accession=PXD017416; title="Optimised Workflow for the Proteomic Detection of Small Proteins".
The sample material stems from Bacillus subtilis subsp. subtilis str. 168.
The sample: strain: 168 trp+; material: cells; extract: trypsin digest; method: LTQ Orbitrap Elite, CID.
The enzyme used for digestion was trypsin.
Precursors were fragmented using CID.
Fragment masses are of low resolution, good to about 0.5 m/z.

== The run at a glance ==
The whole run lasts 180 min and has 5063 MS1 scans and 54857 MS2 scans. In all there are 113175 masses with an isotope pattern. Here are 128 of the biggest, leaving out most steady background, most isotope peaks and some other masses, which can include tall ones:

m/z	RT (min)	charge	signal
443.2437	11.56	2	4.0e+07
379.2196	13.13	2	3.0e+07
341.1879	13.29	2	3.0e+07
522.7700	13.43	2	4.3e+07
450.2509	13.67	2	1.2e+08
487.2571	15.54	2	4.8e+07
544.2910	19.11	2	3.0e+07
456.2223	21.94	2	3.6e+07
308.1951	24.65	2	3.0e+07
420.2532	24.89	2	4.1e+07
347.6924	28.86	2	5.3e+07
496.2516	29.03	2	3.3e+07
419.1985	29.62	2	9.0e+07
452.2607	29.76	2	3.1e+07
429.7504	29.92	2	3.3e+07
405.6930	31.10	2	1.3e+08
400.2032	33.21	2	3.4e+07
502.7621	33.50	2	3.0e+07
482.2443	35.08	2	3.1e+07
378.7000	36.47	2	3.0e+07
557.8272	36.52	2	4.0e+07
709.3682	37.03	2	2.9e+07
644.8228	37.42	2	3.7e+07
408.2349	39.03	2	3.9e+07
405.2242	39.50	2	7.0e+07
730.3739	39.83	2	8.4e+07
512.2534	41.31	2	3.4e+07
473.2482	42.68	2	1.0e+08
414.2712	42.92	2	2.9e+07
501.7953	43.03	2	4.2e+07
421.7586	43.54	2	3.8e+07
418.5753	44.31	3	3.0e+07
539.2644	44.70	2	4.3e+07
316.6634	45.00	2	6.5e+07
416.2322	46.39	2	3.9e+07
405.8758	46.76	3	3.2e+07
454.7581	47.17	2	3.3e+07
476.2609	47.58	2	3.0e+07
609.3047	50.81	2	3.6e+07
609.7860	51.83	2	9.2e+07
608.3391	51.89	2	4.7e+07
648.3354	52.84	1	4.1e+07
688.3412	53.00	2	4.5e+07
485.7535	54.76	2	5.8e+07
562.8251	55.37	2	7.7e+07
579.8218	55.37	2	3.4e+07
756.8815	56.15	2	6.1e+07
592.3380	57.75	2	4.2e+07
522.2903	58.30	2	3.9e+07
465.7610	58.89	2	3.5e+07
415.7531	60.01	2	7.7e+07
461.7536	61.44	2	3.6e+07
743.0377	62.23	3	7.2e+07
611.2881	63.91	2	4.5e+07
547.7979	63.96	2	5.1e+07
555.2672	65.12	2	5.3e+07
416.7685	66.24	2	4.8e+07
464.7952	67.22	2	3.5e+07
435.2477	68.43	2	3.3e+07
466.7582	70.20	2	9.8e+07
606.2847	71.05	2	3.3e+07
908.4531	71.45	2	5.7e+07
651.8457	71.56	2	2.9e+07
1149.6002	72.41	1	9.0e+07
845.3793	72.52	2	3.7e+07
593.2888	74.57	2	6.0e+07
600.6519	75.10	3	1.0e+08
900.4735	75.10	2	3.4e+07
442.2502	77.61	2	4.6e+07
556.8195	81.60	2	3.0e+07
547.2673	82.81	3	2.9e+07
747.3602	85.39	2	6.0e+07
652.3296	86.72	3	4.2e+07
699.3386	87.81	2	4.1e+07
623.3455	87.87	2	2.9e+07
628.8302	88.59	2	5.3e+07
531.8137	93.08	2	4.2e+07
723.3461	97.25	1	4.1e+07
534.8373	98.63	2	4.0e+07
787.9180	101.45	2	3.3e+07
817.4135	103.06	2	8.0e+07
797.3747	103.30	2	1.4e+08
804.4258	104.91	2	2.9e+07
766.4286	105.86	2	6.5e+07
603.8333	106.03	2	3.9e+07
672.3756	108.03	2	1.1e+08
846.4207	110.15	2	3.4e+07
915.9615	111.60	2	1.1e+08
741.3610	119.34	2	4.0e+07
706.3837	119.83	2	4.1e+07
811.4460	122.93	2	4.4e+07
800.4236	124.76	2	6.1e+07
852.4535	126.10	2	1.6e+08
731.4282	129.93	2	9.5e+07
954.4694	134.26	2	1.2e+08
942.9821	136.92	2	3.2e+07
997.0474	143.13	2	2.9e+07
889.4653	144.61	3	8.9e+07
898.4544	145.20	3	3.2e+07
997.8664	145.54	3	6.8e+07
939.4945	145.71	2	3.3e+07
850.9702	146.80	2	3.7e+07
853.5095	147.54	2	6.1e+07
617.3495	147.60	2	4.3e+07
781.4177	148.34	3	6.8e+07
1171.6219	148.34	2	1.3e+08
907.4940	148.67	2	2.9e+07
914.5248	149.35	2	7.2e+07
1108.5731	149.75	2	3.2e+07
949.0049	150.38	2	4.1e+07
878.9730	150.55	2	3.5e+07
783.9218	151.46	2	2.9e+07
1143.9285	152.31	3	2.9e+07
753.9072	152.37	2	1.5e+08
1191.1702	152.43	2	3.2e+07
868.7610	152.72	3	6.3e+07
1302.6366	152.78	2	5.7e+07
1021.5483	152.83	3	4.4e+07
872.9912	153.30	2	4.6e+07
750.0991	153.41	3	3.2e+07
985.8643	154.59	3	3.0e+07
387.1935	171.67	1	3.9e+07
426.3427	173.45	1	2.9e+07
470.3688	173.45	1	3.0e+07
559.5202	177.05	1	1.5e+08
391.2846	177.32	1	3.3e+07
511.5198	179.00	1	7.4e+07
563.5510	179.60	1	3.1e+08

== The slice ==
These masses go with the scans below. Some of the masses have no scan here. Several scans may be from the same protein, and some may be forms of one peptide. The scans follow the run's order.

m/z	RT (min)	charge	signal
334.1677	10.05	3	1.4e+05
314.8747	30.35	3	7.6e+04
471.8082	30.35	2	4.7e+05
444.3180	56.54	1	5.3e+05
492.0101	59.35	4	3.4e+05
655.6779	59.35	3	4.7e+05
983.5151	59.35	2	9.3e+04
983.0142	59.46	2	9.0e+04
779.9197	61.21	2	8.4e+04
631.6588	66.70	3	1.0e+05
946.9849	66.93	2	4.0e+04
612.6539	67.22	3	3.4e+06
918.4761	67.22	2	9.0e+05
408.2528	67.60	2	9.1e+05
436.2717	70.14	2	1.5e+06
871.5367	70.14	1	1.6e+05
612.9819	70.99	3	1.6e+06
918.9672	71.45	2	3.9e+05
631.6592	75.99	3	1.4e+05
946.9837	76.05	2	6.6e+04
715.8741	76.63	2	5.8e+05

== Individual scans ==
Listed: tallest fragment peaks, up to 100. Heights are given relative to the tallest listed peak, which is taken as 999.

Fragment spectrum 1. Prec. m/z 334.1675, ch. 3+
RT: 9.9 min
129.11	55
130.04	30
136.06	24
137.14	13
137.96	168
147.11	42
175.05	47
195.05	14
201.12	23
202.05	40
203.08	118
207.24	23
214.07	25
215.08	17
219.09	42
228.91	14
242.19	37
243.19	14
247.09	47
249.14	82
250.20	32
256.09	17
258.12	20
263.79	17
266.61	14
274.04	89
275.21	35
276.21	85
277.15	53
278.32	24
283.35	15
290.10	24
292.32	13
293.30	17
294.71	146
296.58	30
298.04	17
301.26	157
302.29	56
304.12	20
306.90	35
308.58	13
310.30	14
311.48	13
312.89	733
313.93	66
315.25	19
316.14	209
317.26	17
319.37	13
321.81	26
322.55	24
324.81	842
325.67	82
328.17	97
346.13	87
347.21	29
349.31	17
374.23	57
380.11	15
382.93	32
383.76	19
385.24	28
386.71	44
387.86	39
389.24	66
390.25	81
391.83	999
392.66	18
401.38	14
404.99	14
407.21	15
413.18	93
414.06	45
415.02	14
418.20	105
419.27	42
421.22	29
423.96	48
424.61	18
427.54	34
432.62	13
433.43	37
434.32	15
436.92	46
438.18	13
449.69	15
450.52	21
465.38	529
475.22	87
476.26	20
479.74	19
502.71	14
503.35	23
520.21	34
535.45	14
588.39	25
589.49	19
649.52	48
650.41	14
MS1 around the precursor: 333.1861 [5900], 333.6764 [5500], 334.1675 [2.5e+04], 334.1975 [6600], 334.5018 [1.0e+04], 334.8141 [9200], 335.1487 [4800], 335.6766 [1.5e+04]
Peptide matches:
- AM(ox)GHIEAGAK 99%
Peak labels: 147.11 [y1] | 219.09 [b2] | 276.21 [b3] | 294.71 [y6++] | 346.13 [y4] | 391.83 [y8++] | 413.18 [b4] | 465.38 [y9++] | 475.22 [y5] | 476.26 [y5 13C] | 588.39 [y6]

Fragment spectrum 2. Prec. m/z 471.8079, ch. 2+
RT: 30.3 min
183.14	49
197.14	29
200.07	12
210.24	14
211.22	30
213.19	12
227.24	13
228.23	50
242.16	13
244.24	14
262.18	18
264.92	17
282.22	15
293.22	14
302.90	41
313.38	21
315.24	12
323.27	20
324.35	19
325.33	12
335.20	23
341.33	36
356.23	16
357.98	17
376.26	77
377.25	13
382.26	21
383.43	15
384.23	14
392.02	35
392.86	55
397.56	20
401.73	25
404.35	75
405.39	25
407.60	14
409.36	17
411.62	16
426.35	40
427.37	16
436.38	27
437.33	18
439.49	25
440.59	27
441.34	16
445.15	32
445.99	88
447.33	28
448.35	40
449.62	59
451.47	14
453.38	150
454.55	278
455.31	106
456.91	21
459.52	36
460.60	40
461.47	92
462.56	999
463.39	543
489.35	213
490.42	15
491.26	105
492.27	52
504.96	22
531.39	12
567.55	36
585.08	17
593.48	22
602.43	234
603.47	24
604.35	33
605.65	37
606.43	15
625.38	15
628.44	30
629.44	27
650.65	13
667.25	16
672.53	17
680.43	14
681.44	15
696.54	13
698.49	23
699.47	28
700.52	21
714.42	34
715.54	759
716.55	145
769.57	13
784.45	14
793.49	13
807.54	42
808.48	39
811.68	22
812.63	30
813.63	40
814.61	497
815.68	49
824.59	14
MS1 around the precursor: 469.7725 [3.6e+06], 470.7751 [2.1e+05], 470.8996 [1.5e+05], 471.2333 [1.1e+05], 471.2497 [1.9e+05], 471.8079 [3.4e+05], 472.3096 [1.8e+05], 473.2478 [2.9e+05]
Peptide matches:
- KVLLLNSR 99%
Peak labels: 211.22 [b2-NH3] | 228.23 [b2] | 313.38 [a3] | 341.33 [b3] | 376.26 [y3] | 377.25 [y3 13C] | 436.38 [b4-H2O] | 454.55 [b4] | 462.56 [parent-H2O++] | 489.35 [y4] | 490.42 [y4 13C] | 567.55 [b5] | 602.43 [y5] | 603.47 [y5 13C] | 698.49 [y6-NH3] | 715.54 [y6] | 716.55 [y6 13C] | 814.61 [y7] | 815.68 [y7 13C]

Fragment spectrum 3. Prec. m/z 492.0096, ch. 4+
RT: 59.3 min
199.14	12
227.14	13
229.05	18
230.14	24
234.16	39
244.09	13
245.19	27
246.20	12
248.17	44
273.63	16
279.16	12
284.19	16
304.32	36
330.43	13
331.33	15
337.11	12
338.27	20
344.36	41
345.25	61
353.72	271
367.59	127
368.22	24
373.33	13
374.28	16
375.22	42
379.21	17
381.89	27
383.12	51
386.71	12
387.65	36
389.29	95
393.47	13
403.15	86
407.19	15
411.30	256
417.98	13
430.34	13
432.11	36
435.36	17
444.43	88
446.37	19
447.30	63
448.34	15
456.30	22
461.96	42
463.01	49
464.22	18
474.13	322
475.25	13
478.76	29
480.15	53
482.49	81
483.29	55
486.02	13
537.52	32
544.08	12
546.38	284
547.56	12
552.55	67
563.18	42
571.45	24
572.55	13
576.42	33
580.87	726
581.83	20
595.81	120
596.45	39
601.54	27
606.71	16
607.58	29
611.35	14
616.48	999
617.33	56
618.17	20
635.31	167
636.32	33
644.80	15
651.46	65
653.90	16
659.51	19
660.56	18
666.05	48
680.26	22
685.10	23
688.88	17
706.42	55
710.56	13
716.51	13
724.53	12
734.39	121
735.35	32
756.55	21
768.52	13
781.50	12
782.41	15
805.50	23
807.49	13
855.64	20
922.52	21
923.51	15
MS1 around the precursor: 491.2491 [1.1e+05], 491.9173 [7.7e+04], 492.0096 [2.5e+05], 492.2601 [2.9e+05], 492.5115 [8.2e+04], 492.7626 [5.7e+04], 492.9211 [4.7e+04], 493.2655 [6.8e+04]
Peptide matches:
- YDKEVVAGEDSLIVN(deam)GKK 95%
Peak labels: 367.59 [b6++] | 389.29 [b3-H2O] | 403.15 [b7++] | 411.30 [y12+++] | 444.43 [y13+++] | 447.30 [y4] | 448.34 [y4 13C] | 546.38 [y5] | 547.56 [y5 13C] | 552.55 [y10++] | 580.87 [y11++] | 616.48 [y12++] | 635.31 [b5] | 636.32 [b5 13C] | 666.05 [y13++] | 734.39 [b6] | 735.35 [b6 13C] | 805.50 [b7]

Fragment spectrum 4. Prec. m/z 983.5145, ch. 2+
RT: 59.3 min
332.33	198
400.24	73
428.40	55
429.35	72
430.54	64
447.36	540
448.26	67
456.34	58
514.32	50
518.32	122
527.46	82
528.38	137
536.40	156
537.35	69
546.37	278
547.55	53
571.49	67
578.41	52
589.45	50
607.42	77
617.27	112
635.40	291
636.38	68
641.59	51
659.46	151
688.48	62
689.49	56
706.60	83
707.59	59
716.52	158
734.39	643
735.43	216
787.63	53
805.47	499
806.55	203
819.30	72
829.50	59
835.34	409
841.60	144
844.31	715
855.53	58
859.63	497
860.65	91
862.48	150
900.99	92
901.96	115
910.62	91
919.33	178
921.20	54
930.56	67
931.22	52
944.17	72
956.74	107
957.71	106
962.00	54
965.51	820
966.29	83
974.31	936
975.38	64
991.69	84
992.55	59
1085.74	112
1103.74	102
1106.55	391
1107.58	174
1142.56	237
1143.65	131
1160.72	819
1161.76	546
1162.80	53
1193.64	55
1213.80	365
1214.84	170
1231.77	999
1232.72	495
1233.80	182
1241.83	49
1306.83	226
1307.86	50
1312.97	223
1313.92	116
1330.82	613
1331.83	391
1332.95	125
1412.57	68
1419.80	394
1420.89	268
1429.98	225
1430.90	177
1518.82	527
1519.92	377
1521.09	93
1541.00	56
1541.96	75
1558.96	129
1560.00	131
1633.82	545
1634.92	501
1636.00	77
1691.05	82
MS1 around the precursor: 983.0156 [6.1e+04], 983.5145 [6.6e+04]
Peptide matches:
- YDKEVVAGEDSLIVN(deam)GKK with an M+1 precursor 90%
Peak labels: 332.33 [y3] | 429.35 [y4-H2O] | 447.36 [y4] | 448.26 [y4 13C] | 518.32 [b4-H2O] | 528.38 [y5-H2O] | 536.40 [b4] | 537.35 [b4 13C] | 546.37 [y5] | 547.55 [y5 13C] | 607.42 [a5] | 617.27 [b5-H2O] | 635.40 [b5] | 636.38 [b5 13C] | 641.59 [y6-H2O] | 659.46 [y6] | 716.52 [b6-H2O] | 734.39 [b6] | 735.43 [b6 13C] | 805.47 [b7] | 806.55 [b7 13C] | 841.60 [y8-H2O] | 844.31 [y16++] | 859.63 [y8] | 860.65 [y8 13C] | 862.48 [b8] | 974.31 [parent-H2O++] | 991.69 [b9] | 992.55 [b9 13C] | 1085.74 [y10-H2O] | 1103.74 [y10] | 1106.55 [b10] | 1107.58 [b10 13C] | 1160.72 [y11] | 1161.76 [y11 13C] | 1193.64 [b11] | 1231.77 [y12] | 1232.72 [y12 13C] | 1306.83 [b12] | 1307.86 [b12 13C] | 1330.82 [y13] | 1331.83 [y13 13C] | 1419.80 [b13] | 1420.89 [b13 13C] | 1429.98 [y14] | 1430.90 [y14 13C] | 1518.82 [b14] | 1519.92 [b14 13C] | 1541.00 [y15-H2O] | 1541.96 [y15-NH3] | 1558.96 [y15] | 1560.00 [y15 13C] | 1633.82 [b15] | 1634.92 [b15 13C]

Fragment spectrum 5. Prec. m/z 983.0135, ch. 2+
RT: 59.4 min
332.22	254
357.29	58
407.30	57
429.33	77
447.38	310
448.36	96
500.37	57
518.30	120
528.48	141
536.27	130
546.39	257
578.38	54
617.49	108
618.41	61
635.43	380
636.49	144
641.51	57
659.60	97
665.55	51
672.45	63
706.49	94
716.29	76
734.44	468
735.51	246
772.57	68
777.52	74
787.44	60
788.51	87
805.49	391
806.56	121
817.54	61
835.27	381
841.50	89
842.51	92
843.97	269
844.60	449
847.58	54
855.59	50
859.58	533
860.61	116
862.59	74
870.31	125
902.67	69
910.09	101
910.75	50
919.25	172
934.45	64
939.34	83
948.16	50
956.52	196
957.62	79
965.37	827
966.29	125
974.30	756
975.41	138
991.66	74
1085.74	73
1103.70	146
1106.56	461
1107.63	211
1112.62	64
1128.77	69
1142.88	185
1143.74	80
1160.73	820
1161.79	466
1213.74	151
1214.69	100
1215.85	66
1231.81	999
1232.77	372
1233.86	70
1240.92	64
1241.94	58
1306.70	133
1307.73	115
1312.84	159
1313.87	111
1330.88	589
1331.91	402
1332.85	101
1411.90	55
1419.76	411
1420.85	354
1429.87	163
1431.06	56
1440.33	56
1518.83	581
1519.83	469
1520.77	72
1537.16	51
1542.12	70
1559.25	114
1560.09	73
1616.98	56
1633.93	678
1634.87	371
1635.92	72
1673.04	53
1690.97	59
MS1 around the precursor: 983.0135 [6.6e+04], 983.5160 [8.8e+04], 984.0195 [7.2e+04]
The same neutral mass as scan 3, at another charge and at about the same time. The peaks in common include that scan's b5, b6, b7, y4 and y5.
Peptide matches:
- YDKEVVAGEDSLIVN(deam)GKK 98%
Peak labels: 332.22 [y3] | 407.30 [b3] | 429.33 [y4-H2O] | 447.38 [y4] | 448.36 [y4 13C] | 518.30 [b4-H2O] | 528.48 [y5-H2O] | 536.27 [b4] | 546.39 [y5] | 617.49 [b5-H2O] | 635.43 [b5] | 636.49 [b5 13C] | 641.51 [y6-H2O] | 659.60 [y6] | 706.49 [a6] | 716.29 [b6-H2O] | 734.44 [b6] | 735.51 [b6 13C] | 772.57 [y7] | 777.52 [a7] | 787.44 [b7-H2O] | 788.51 [b7-NH3] | 805.49 [b7] | 806.56 [b7 13C] | 841.50 [y8-H2O] | 842.51 [y8-NH3] | 843.97 [y16++] | 859.58 [y8] | 860.61 [y8 13C] | 862.59 [b8] | 910.09 [b17++] | 956.52 [y9-H2O] | 974.30 [parent-H2O++] | 991.66 [b9] | 1085.74 [y10-H2O] | 1103.70 [y10] | 1106.56 [b10] | 1107.63 [b10 13C] | 1160.73 [y11] | 1161.79 [y11 13C] | 1213.74 [y12-H2O] | 1231.81 [y12] | 1232.77 [y12 13C] | 1306.70 [b12] | 1307.73 [b12 13C] | 1312.84 [y13-H2O] | 1313.87 [y13-H2O 13C] | 1330.88 [y13] | 1331.91 [y13 13C] | 1411.90 [y14-H2O] | 1419.76 [b13] | 1420.85 [b13 13C] | 1429.87 [y14] | 1431.06 [y14 13C] | 1518.83 [b14] | 1519.83 [b14 13C] | 1616.98 [b15-NH3] | 1633.93 [b15] | 1634.87 [b15 13C] | 1690.97 [b16]

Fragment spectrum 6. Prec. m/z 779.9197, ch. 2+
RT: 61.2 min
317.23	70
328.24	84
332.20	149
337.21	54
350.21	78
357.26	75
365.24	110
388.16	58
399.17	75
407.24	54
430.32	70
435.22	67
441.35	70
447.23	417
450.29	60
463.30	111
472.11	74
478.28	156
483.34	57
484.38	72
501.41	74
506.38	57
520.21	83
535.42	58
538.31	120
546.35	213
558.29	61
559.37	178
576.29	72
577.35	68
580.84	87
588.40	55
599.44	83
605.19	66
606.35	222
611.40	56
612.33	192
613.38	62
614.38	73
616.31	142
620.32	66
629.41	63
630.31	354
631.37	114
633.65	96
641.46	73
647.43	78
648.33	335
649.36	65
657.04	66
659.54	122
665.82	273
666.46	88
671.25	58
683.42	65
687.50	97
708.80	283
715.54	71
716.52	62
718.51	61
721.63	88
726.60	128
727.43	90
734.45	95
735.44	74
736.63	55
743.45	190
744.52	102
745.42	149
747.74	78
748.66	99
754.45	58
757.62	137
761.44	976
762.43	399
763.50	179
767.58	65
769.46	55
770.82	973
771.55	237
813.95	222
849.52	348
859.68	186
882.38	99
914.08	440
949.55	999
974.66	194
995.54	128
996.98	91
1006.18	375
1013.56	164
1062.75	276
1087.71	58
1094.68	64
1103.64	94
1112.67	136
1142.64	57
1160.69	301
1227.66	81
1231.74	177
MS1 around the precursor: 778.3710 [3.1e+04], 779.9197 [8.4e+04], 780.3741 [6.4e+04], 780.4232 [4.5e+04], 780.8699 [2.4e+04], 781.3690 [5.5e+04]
Relative to scan 3, the neutral mass is about 406.18 Da lighter. The peaks in common include that scan's y4, y5 and y11++. Moved by the same mass: scan 3's b6 to 328.24 (b3 here).
Peptide matches:
- EVVAGEDSLIVN(deam)GKK 99%
Peak labels: 328.24 [b3] | 332.20 [y3] | 447.23 [y4] | 546.35 [y5] | 580.84 [y11++] | 641.46 [y6-H2O] | 659.54 [y6] | 715.54 [y14++] | 769.46 [b8-H2O] | 770.82 [parent-H2O++] | 859.68 [y8] | 974.66 [y9] | 995.54 [b10-H2O] | 1013.56 [b10] | 1094.68 [b11-H2O] | 1103.64 [y10] | 1112.67 [b11] | 1142.64 [y11-H2O] | 1160.69 [y11] | 1227.66 [b12] | 1231.74 [y12]

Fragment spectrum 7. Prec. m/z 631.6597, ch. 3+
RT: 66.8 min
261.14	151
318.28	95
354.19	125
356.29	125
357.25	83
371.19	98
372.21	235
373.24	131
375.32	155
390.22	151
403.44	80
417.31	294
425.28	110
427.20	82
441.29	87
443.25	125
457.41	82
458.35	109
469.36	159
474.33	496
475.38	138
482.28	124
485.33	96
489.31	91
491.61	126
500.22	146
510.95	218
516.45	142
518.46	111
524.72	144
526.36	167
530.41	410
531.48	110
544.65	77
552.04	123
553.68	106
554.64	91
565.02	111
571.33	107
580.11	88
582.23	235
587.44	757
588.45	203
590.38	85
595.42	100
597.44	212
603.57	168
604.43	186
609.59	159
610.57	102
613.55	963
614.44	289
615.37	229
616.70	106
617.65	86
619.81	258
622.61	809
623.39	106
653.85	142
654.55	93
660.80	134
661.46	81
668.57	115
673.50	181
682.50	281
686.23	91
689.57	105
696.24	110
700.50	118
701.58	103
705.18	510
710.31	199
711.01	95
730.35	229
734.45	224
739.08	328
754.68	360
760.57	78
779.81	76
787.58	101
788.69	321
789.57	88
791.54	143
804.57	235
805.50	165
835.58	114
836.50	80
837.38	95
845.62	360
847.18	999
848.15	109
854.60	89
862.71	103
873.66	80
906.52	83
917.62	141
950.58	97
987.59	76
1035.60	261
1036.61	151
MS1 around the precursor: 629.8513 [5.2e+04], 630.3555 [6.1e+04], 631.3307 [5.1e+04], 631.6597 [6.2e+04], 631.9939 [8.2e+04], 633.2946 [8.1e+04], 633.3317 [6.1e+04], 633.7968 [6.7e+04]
Peptide matches:
- YDKEVVAGEDSLIVNGK(cam) 30%
- YDKEVVAGE(cam)DSLIVNGK 15%
These differ only in where the modification sits.
Peak labels (top candidate): 261.14 [y2 or b2-H2O] | 375.32 [y3] | 403.44 [b7++] | 474.33 [y4] | 475.38 [y4 13C] | 516.45 [y9++] | 587.44 [y5] | 588.45 [y5 13C] | 597.44 [b11++] | 653.85 [b12++] | 700.50 [y6] | 734.45 [b6] | 787.58 [y7] | 845.62 [b16++]

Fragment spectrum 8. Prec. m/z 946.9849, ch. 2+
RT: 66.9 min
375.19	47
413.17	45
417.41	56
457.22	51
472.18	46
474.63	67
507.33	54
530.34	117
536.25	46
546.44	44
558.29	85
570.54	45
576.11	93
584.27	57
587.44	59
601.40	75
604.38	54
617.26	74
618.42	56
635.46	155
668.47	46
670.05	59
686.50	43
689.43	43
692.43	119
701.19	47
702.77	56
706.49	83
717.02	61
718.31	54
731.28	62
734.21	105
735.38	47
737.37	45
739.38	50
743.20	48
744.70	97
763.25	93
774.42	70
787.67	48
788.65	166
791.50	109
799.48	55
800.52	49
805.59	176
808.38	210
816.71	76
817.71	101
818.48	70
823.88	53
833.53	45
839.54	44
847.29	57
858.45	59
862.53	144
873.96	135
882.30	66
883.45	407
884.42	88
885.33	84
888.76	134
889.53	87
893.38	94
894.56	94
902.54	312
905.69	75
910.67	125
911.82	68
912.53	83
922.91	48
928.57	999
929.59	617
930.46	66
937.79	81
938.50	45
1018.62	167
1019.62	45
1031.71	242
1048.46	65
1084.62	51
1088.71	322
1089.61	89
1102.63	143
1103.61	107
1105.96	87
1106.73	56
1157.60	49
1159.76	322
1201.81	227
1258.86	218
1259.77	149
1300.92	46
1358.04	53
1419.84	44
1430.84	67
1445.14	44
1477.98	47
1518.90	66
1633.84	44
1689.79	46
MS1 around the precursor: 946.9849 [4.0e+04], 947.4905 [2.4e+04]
Peptide matches: unassigned

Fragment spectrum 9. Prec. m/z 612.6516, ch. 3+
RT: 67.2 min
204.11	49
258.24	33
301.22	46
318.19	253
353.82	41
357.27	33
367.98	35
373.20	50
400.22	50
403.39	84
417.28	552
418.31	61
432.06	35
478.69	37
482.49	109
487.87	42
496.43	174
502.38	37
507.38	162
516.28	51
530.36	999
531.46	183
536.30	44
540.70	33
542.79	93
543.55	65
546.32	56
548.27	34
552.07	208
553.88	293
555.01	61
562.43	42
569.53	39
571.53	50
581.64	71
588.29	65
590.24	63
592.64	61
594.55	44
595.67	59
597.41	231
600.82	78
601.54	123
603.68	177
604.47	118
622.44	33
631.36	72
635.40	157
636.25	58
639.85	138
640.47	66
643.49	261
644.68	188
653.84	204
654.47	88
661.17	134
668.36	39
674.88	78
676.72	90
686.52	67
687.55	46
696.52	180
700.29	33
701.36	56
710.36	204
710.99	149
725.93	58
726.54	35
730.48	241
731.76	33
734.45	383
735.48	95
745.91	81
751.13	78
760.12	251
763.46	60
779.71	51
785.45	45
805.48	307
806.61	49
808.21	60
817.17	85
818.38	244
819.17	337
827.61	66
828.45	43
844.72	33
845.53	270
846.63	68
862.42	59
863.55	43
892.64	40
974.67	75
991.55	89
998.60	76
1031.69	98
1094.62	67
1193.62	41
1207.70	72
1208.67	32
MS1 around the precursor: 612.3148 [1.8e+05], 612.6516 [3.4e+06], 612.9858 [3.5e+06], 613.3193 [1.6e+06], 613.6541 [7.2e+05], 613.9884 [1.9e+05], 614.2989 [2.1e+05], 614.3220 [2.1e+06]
Compared with scan 3, this peptide measures about 129.08 Da lighter. The peaks in common include that scan's b5, b6, b7 and b7++. Shifted by that mass, divided by the ion's charge: that scan's y4 to 318.19 (y3 here), y5 to 417.28 (y4 here), y11++ to 516.28 (y10++ here), y12++ to 552.07 (y11++ here), y13++ to 601.54 (y12++ here).
Peptide matches:
- YDKEVVAGEDSLIVNGK 99%
Peak labels: 301.22 [y3-NH3] | 318.19 [y3] | 403.39 [b7++] | 417.28 [y4] | 418.31 [y4 13C] | 496.43 [b9++] | 507.38 [y10-H2O++] | 516.28 [y10++] | 530.36 [y5] | 531.46 [y5 13C] | 536.30 [b4] | 542.79 [y11-H2O++] | 552.07 [y11++] | 553.88 [b10++] | 597.41 [b11++] | 601.54 [y12++] | 635.40 [b5] | 636.25 [b5 13C] | 643.49 [y6] | 653.84 [b12++] | 710.36 [b13++] | 730.48 [y7] | 734.45 [b6] | 735.48 [b6 13C] | 760.12 [b14++] | 805.48 [b7] | 806.61 [b7 13C] | 817.17 [b15++] | 845.53 [y8] | 846.63 [y8 13C] | 862.42 [b8] | 991.55 [b9] | 1031.69 [y10] | 1193.62 [b11]

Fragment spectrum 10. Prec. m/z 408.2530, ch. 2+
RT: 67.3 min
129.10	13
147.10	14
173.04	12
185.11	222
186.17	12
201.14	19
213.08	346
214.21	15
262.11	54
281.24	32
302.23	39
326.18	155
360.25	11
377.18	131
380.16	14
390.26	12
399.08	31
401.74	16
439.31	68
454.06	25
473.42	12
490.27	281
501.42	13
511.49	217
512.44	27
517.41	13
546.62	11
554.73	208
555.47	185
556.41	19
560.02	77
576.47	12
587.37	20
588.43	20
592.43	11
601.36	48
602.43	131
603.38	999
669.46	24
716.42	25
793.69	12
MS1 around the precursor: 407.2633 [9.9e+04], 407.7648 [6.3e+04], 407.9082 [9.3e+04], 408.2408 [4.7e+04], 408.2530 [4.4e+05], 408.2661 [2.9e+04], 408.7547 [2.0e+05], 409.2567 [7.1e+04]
Peptide matches:
- VLLLN(deam)SR 99%
Peak labels: 185.11 [a2] | 213.08 [b2] | 262.11 [y2] | 302.23 [y5++] | 326.18 [b3] | 377.18 [y3] | 439.31 [b4] | 490.27 [y4] | 603.38 [y5] | 716.42 [y6]

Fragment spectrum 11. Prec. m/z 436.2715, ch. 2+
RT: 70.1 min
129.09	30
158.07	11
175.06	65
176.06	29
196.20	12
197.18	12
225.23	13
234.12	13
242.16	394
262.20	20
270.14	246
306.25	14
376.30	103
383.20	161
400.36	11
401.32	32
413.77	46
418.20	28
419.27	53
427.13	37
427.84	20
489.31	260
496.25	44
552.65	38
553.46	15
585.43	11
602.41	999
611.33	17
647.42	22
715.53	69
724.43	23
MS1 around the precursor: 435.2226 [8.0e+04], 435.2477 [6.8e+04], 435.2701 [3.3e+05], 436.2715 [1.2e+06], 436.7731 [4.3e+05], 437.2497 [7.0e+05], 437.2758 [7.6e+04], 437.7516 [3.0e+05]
Against scan 2, the neutral mass is about 71.07 Da lighter. Recurring here: scan 2's y3, y4, y5 and y6. Moved by the same mass: scan 2's b3 to 270.14 (b2 here), b4 to 383.20 (b3 here), b5 to 496.25 (b4 here).
Peptide matches:
- (cam)-VLLLNSR 85%
Peak labels: 129.09 [a1] | 175.06 [y1] | 242.16 [a2] | 262.20 [y2] | 270.14 [b2] | 376.30 [y3] | 383.20 [b3] | 489.31 [y4] | 496.25 [b4] | 602.41 [y5] | 715.53 [y6]

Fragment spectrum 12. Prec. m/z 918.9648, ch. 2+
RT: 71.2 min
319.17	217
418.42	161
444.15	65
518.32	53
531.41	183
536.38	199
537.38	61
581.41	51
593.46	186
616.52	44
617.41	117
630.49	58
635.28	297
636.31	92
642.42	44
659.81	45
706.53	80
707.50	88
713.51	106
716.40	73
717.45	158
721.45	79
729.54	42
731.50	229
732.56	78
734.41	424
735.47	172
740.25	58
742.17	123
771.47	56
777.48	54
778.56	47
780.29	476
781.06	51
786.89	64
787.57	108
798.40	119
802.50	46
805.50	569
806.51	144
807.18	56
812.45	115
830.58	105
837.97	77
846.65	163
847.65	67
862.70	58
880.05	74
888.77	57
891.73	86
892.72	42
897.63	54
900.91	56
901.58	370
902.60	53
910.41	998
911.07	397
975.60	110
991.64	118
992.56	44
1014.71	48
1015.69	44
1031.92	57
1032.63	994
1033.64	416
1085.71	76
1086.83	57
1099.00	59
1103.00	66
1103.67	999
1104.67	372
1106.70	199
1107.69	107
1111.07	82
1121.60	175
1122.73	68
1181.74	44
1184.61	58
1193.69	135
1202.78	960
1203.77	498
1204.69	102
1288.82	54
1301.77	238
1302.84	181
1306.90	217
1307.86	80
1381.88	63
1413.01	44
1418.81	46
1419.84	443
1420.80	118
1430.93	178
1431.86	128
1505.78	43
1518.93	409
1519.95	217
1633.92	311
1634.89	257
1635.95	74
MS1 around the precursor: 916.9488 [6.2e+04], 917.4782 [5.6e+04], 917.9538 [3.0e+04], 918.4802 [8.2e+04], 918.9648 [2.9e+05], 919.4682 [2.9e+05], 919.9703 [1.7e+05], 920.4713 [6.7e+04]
Against scan 9, this peptide measures about 0.98 Da heavier. The peaks in common include scan 9's b4, b5, b6, b7, b9 and b11.
Peptide matches:
- YDKEVVAGEDSLIVN(deam)GK 95%
Peak labels: 319.17 [y3] | 418.42 [y4] | 518.32 [b4-H2O] | 531.41 [y5] | 536.38 [b4] | 537.38 [b4 13C] | 617.41 [b5-H2O] | 635.28 [b5] | 636.31 [b5 13C] | 706.53 [a6] | 713.51 [y7-H2O] | 716.40 [b6-H2O] | 717.45 [b6-NH3] | 731.50 [y7] | 732.56 [y7 13C] | 734.41 [b6] | 735.47 [b6 13C] | 777.48 [a7] | 780.29 [y15++] | 787.57 [b7-H2O] | 805.50 [b7] | 806.51 [b7 13C] | 846.65 [y8] | 847.65 [y8 13C] | 910.41 [parent-H2O++] | 975.60 [y9] | 991.64 [b9] | 992.56 [b9 13C] | 1014.71 [y10-H2O] | 1032.63 [y10] | 1033.64 [y10 13C] | 1085.71 [y11-H2O] | 1086.83 [y11-H2O 13C] | 1103.67 [y11] | 1104.67 [y11 13C] | 1106.70 [b10] | 1107.69 [b10 13C] | 1193.69 [b11] | 1202.78 [y12] | 1203.77 [y12 13C] | 1288.82 [b12-H2O] | 1301.77 [y13] | 1302.84 [y13 13C] | 1419.84 [b13] | 1420.80 [b13 13C] | 1430.93 [y14] | 1431.86 [y14 13C] | 1518.93 [b14] | 1519.95 [b14 13C] | 1633.92 [b15] | 1634.89 [b15 13C]

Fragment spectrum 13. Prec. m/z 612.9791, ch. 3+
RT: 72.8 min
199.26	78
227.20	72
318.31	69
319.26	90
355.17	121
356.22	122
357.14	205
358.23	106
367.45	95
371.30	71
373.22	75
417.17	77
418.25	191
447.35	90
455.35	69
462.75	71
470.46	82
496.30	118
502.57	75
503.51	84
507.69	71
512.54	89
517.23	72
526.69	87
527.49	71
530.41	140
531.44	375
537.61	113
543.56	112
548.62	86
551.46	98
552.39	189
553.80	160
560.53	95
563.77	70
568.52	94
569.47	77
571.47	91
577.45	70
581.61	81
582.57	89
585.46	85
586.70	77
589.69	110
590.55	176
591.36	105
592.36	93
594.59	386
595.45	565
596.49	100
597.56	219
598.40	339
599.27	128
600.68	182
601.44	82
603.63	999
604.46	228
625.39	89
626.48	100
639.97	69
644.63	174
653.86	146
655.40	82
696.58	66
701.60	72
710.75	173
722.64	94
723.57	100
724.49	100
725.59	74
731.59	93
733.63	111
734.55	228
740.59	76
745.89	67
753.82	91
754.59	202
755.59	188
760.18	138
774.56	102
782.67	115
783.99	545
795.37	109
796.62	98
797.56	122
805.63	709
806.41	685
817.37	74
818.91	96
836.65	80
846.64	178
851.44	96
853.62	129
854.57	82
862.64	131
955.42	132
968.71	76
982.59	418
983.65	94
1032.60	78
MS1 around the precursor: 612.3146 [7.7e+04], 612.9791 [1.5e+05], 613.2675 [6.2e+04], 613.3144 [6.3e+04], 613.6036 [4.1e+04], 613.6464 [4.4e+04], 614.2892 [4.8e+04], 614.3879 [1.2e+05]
The same neutral mass as scan 12, at another charge, but 2 min later. The peaks in common include scan 12's b6, b7, y3, y4, y5, y7, y8 and y10.
Peptide matches:
- YDKEVVAGEDSLIVN(deam)GK 95%
Peak labels: 318.31 [b5++] | 319.26 [y3] | 418.25 [y4] | 496.30 [b9++] | 531.44 [y5] | 552.39 [y11++] | 597.56 [b11++] | 644.63 [y6] | 701.60 [b13-H2O++] | 710.75 [b13++] | 731.59 [y7] | 734.55 [b6] | 760.18 [b14++] | 805.63 [b7] | 846.64 [y8] | 862.64 [b8] | 1032.60 [y10]

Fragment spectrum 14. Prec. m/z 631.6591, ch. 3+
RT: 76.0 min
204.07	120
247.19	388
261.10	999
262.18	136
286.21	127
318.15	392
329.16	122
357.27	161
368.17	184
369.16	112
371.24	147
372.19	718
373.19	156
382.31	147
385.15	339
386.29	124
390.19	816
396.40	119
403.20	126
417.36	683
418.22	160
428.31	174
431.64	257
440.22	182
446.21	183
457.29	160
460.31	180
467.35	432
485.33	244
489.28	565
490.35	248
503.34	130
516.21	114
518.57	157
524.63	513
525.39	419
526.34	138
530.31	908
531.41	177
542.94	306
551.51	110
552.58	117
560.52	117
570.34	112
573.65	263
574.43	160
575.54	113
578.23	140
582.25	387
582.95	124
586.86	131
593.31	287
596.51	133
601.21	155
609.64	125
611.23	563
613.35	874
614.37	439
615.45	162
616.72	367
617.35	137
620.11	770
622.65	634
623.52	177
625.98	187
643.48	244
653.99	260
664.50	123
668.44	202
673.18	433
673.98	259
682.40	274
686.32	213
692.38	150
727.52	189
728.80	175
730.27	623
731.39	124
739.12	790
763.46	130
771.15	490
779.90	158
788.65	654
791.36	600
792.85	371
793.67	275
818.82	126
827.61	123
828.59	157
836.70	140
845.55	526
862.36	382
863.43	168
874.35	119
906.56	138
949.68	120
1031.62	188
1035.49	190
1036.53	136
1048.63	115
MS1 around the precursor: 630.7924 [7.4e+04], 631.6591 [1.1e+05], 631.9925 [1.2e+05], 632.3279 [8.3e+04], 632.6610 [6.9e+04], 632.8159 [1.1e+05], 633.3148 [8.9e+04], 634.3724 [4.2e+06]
Relative to scan 9, this peptide measures about 57.02 Da heavier. Shared peaks include scan 9's y3, y4, y5, y6 and y12++. Moved by the same mass, divided by the ion's charge: scan 9's b4 to 593.31, b5 to 692.38, b6 to 791.36, b7 to 862.36, b9++ to 524.63.
Peptide matches:
- (cam)-YDKEVVAGEDSLIVNGK 55%
- YD(cam)KEVVAGEDSLIVNGK 5%
These differ only in where the modification sits.
Peak labels (top candidate): 204.07 [y2] | 318.15 [y3] | 396.40 [b6++] | 417.36 [y4] | 418.22 [y4 13C] | 446.21 [b3-H2O] | 460.31 [b8++] | 524.63 [b9++] | 530.31 [y5] | 531.41 [y5 13C] | 582.25 [b10++] | 593.31 [b4] | 601.21 [y12++] | 643.48 [y6] | 682.40 [b12++] | 692.38 [b5] | 739.12 [b13++] | 788.65 [b14++] | 791.36 [b6] | 845.55 [b15++ or y8] | 862.36 [b7] | 863.43 [b7 13C]

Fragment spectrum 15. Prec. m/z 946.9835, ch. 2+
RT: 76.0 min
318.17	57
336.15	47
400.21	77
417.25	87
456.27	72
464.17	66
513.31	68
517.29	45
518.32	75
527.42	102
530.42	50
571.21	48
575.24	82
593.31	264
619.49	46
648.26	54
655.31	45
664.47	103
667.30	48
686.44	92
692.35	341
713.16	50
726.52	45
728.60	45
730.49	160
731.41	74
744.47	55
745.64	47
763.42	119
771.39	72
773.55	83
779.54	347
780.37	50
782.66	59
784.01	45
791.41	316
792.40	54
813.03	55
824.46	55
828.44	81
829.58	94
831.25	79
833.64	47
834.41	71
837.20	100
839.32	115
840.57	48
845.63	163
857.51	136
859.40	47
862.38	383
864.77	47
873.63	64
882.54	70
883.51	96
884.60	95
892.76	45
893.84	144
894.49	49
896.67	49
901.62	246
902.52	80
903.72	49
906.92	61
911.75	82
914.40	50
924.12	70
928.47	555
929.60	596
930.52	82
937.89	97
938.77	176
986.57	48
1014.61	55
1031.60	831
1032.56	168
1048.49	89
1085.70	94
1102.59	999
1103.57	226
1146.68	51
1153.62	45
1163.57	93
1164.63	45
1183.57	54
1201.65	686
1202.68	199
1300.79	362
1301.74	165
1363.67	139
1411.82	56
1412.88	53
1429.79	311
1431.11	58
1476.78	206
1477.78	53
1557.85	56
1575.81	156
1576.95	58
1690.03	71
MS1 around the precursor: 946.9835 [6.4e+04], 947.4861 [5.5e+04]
Compared with scan 9, the neutral mass is about 57.02 Da heavier. The peaks in common include that scan's y4, y5, y7 and y10. Moved by the same mass: scan 9's b4 to 593.31, b5 to 692.35, b6 to 791.41, b7 to 862.38, b9 to 1048.49.
Peptide matches:
- (cam)-YDKEVVAGEDSLIVNGK 70%
Peak labels: 336.15 [b2] | 400.21 [y4-NH3] | 417.25 [y4] | 464.17 [b3] | 513.31 [y5-NH3] | 530.42 [y5] | 575.24 [b4-H2O] | 593.31 [b4] | 692.35 [b5] | 730.49 [y7] | 731.41 [y7 13C] | 763.42 [a6] | 773.55 [b6-H2O] | 779.54 [y15++] | 791.41 [b6] | 792.40 [b6 13C] | 834.41 [a7] | 837.20 [y16++] | 845.63 [y8 or b15++] | 862.38 [b7] | 937.89 [parent-H2O++] | 938.77 [parent-NH3++] | 1014.61 [y10-NH3] | 1031.60 [y10] | 1032.56 [y10 13C] | 1048.49 [b9] | 1102.59 [y11] | 1103.57 [y11 13C] | 1163.57 [b10] | 1164.63 [b10 13C] | 1183.57 [y12-H2O] | 1201.65 [y12] | 1202.68 [y12 13C] | 1300.79 [y13] | 1301.74 [y13 13C] | 1363.67 [b12] | 1411.82 [y14-H2O] | 1412.88 [y14-H2O 13C] | 1429.79 [y14] | 1476.78 [b13] | 1477.78 [b13 13C] | 1575.81 [b14] | 1576.95 [b14 13C]

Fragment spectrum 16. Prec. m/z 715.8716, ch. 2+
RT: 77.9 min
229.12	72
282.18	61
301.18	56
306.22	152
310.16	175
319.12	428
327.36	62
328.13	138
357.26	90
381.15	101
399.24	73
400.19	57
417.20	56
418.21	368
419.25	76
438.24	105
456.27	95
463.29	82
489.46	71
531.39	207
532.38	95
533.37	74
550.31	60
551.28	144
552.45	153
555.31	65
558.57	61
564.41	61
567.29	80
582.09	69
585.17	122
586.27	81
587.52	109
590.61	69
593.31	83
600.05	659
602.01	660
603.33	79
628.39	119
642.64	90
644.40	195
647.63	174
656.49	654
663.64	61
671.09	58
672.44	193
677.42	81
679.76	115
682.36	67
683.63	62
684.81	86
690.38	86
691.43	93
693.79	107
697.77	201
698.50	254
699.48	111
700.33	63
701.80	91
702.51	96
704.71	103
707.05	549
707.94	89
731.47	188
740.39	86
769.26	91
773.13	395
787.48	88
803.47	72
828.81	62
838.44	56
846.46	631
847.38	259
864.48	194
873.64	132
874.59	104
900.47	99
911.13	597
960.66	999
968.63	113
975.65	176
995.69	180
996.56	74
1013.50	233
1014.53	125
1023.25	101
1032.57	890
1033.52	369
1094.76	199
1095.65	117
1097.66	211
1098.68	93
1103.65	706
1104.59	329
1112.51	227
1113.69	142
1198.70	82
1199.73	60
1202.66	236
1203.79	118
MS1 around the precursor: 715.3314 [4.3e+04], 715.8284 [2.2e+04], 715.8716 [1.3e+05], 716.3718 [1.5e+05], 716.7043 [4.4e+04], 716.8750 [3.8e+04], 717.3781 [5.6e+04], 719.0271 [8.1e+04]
Against scan 6, the neutral mass is about 128.10 Da lighter. Shared peaks include scan 6's b3, b10 and b11. Shifted by that mass: that scan's y4 to 319.12 (y3 here), y5 to 418.21 (y4 here), y6 to 531.39 (y5 here), y8 to 731.47 (y7 here), y9 to 846.46 (y8 here).
Peptide matches:
- EVVAGEDSLIVN(deam)GK 95%
Peak labels: 229.12 [b2] | 301.18 [y3-H2O] | 310.16 [b3-H2O] | 319.12 [y3] | 328.13 [b3] | 381.15 [b4-H2O] | 399.24 [b4] | 418.21 [y4] | 419.25 [y4 13C] | 438.24 [b5-H2O] | 456.27 [b5] | 531.39 [y5] | 532.38 [y5 13C] | 552.45 [y11++] | 567.29 [b6-H2O] | 585.17 [b6] | 602.01 [y12++] | 644.40 [y6] | 682.36 [b7-H2O] | 700.33 [b7] | 707.05 [parent-H2O++] | 731.47 [y7] | 769.26 [b8-H2O] | 787.48 [b8] | 846.46 [y8] | 847.38 [y8 13C] | 900.47 [b9] | 975.65 [y9] | 1013.50 [b10] | 1032.57 [y10] | 1033.52 [y10 13C] | 1103.65 [y11] | 1104.59 [y11 13C] | 1112.51 [b11] | 1113.69 [b11 13C] | 1202.66 [y12] | 1203.79 [y12 13C]

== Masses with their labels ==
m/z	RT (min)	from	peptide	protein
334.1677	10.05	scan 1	AM(ox)GHIEAGAK	gapB
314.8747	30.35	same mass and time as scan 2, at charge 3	KVLLLNSR	gapB
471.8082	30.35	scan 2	KVLLLNSR	gapB
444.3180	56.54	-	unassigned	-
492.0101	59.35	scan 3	YDKEVVAGEDSLIVN(deam)GKK	gapB
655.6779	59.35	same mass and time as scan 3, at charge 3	YDKEVVAGEDSLIVN(deam)GKK	gapB
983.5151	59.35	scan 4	YDKEVVAGEDSLIVN(deam)GKK with an M+1 precursor	gapB
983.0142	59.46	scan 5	YDKEVVAGEDSLIVN(deam)GKK	gapB
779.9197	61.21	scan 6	EVVAGEDSLIVN(deam)GKK	gapB
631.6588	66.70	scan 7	YDKEVVAGEDSLIVNGK(cam) (only a guess)	gapB, if the peptide is right
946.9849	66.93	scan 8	unassigned	-
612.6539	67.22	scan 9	YDKEVVAGEDSLIVNGK	gapB
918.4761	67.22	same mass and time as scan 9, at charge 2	YDKEVVAGEDSLIVNGK	gapB
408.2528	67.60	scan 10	VLLLN(deam)SR	gapB
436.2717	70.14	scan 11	(cam)-VLLLNSR	gapB
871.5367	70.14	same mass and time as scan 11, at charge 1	(cam)-VLLLNSR	gapB
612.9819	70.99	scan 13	YDKEVVAGEDSLIVN(deam)GK	gapB
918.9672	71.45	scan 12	YDKEVVAGEDSLIVN(deam)GK	gapB
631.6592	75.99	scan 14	(cam)-YDKEVVAGEDSLIVNGK (uncertain)	gapB, if the peptide is right
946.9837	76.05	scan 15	(cam)-YDKEVVAGEDSLIVNGK (uncertain)	gapB, if the peptide is right
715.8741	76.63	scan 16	EVVAGEDSLIVN(deam)GK	gapB

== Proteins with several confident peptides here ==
- Scans 1, 2, 3, 4, 5, 6, 9, 10, 11, 12, 13 and 16: 7 peptides of Glyceraldehyde-3-phosphate dehydrogenase 2 (gapB, O34425). These scans cover residues 54-78 and 106-115 of its 340 residues. Scans 7, 14 and 15 may belong here too.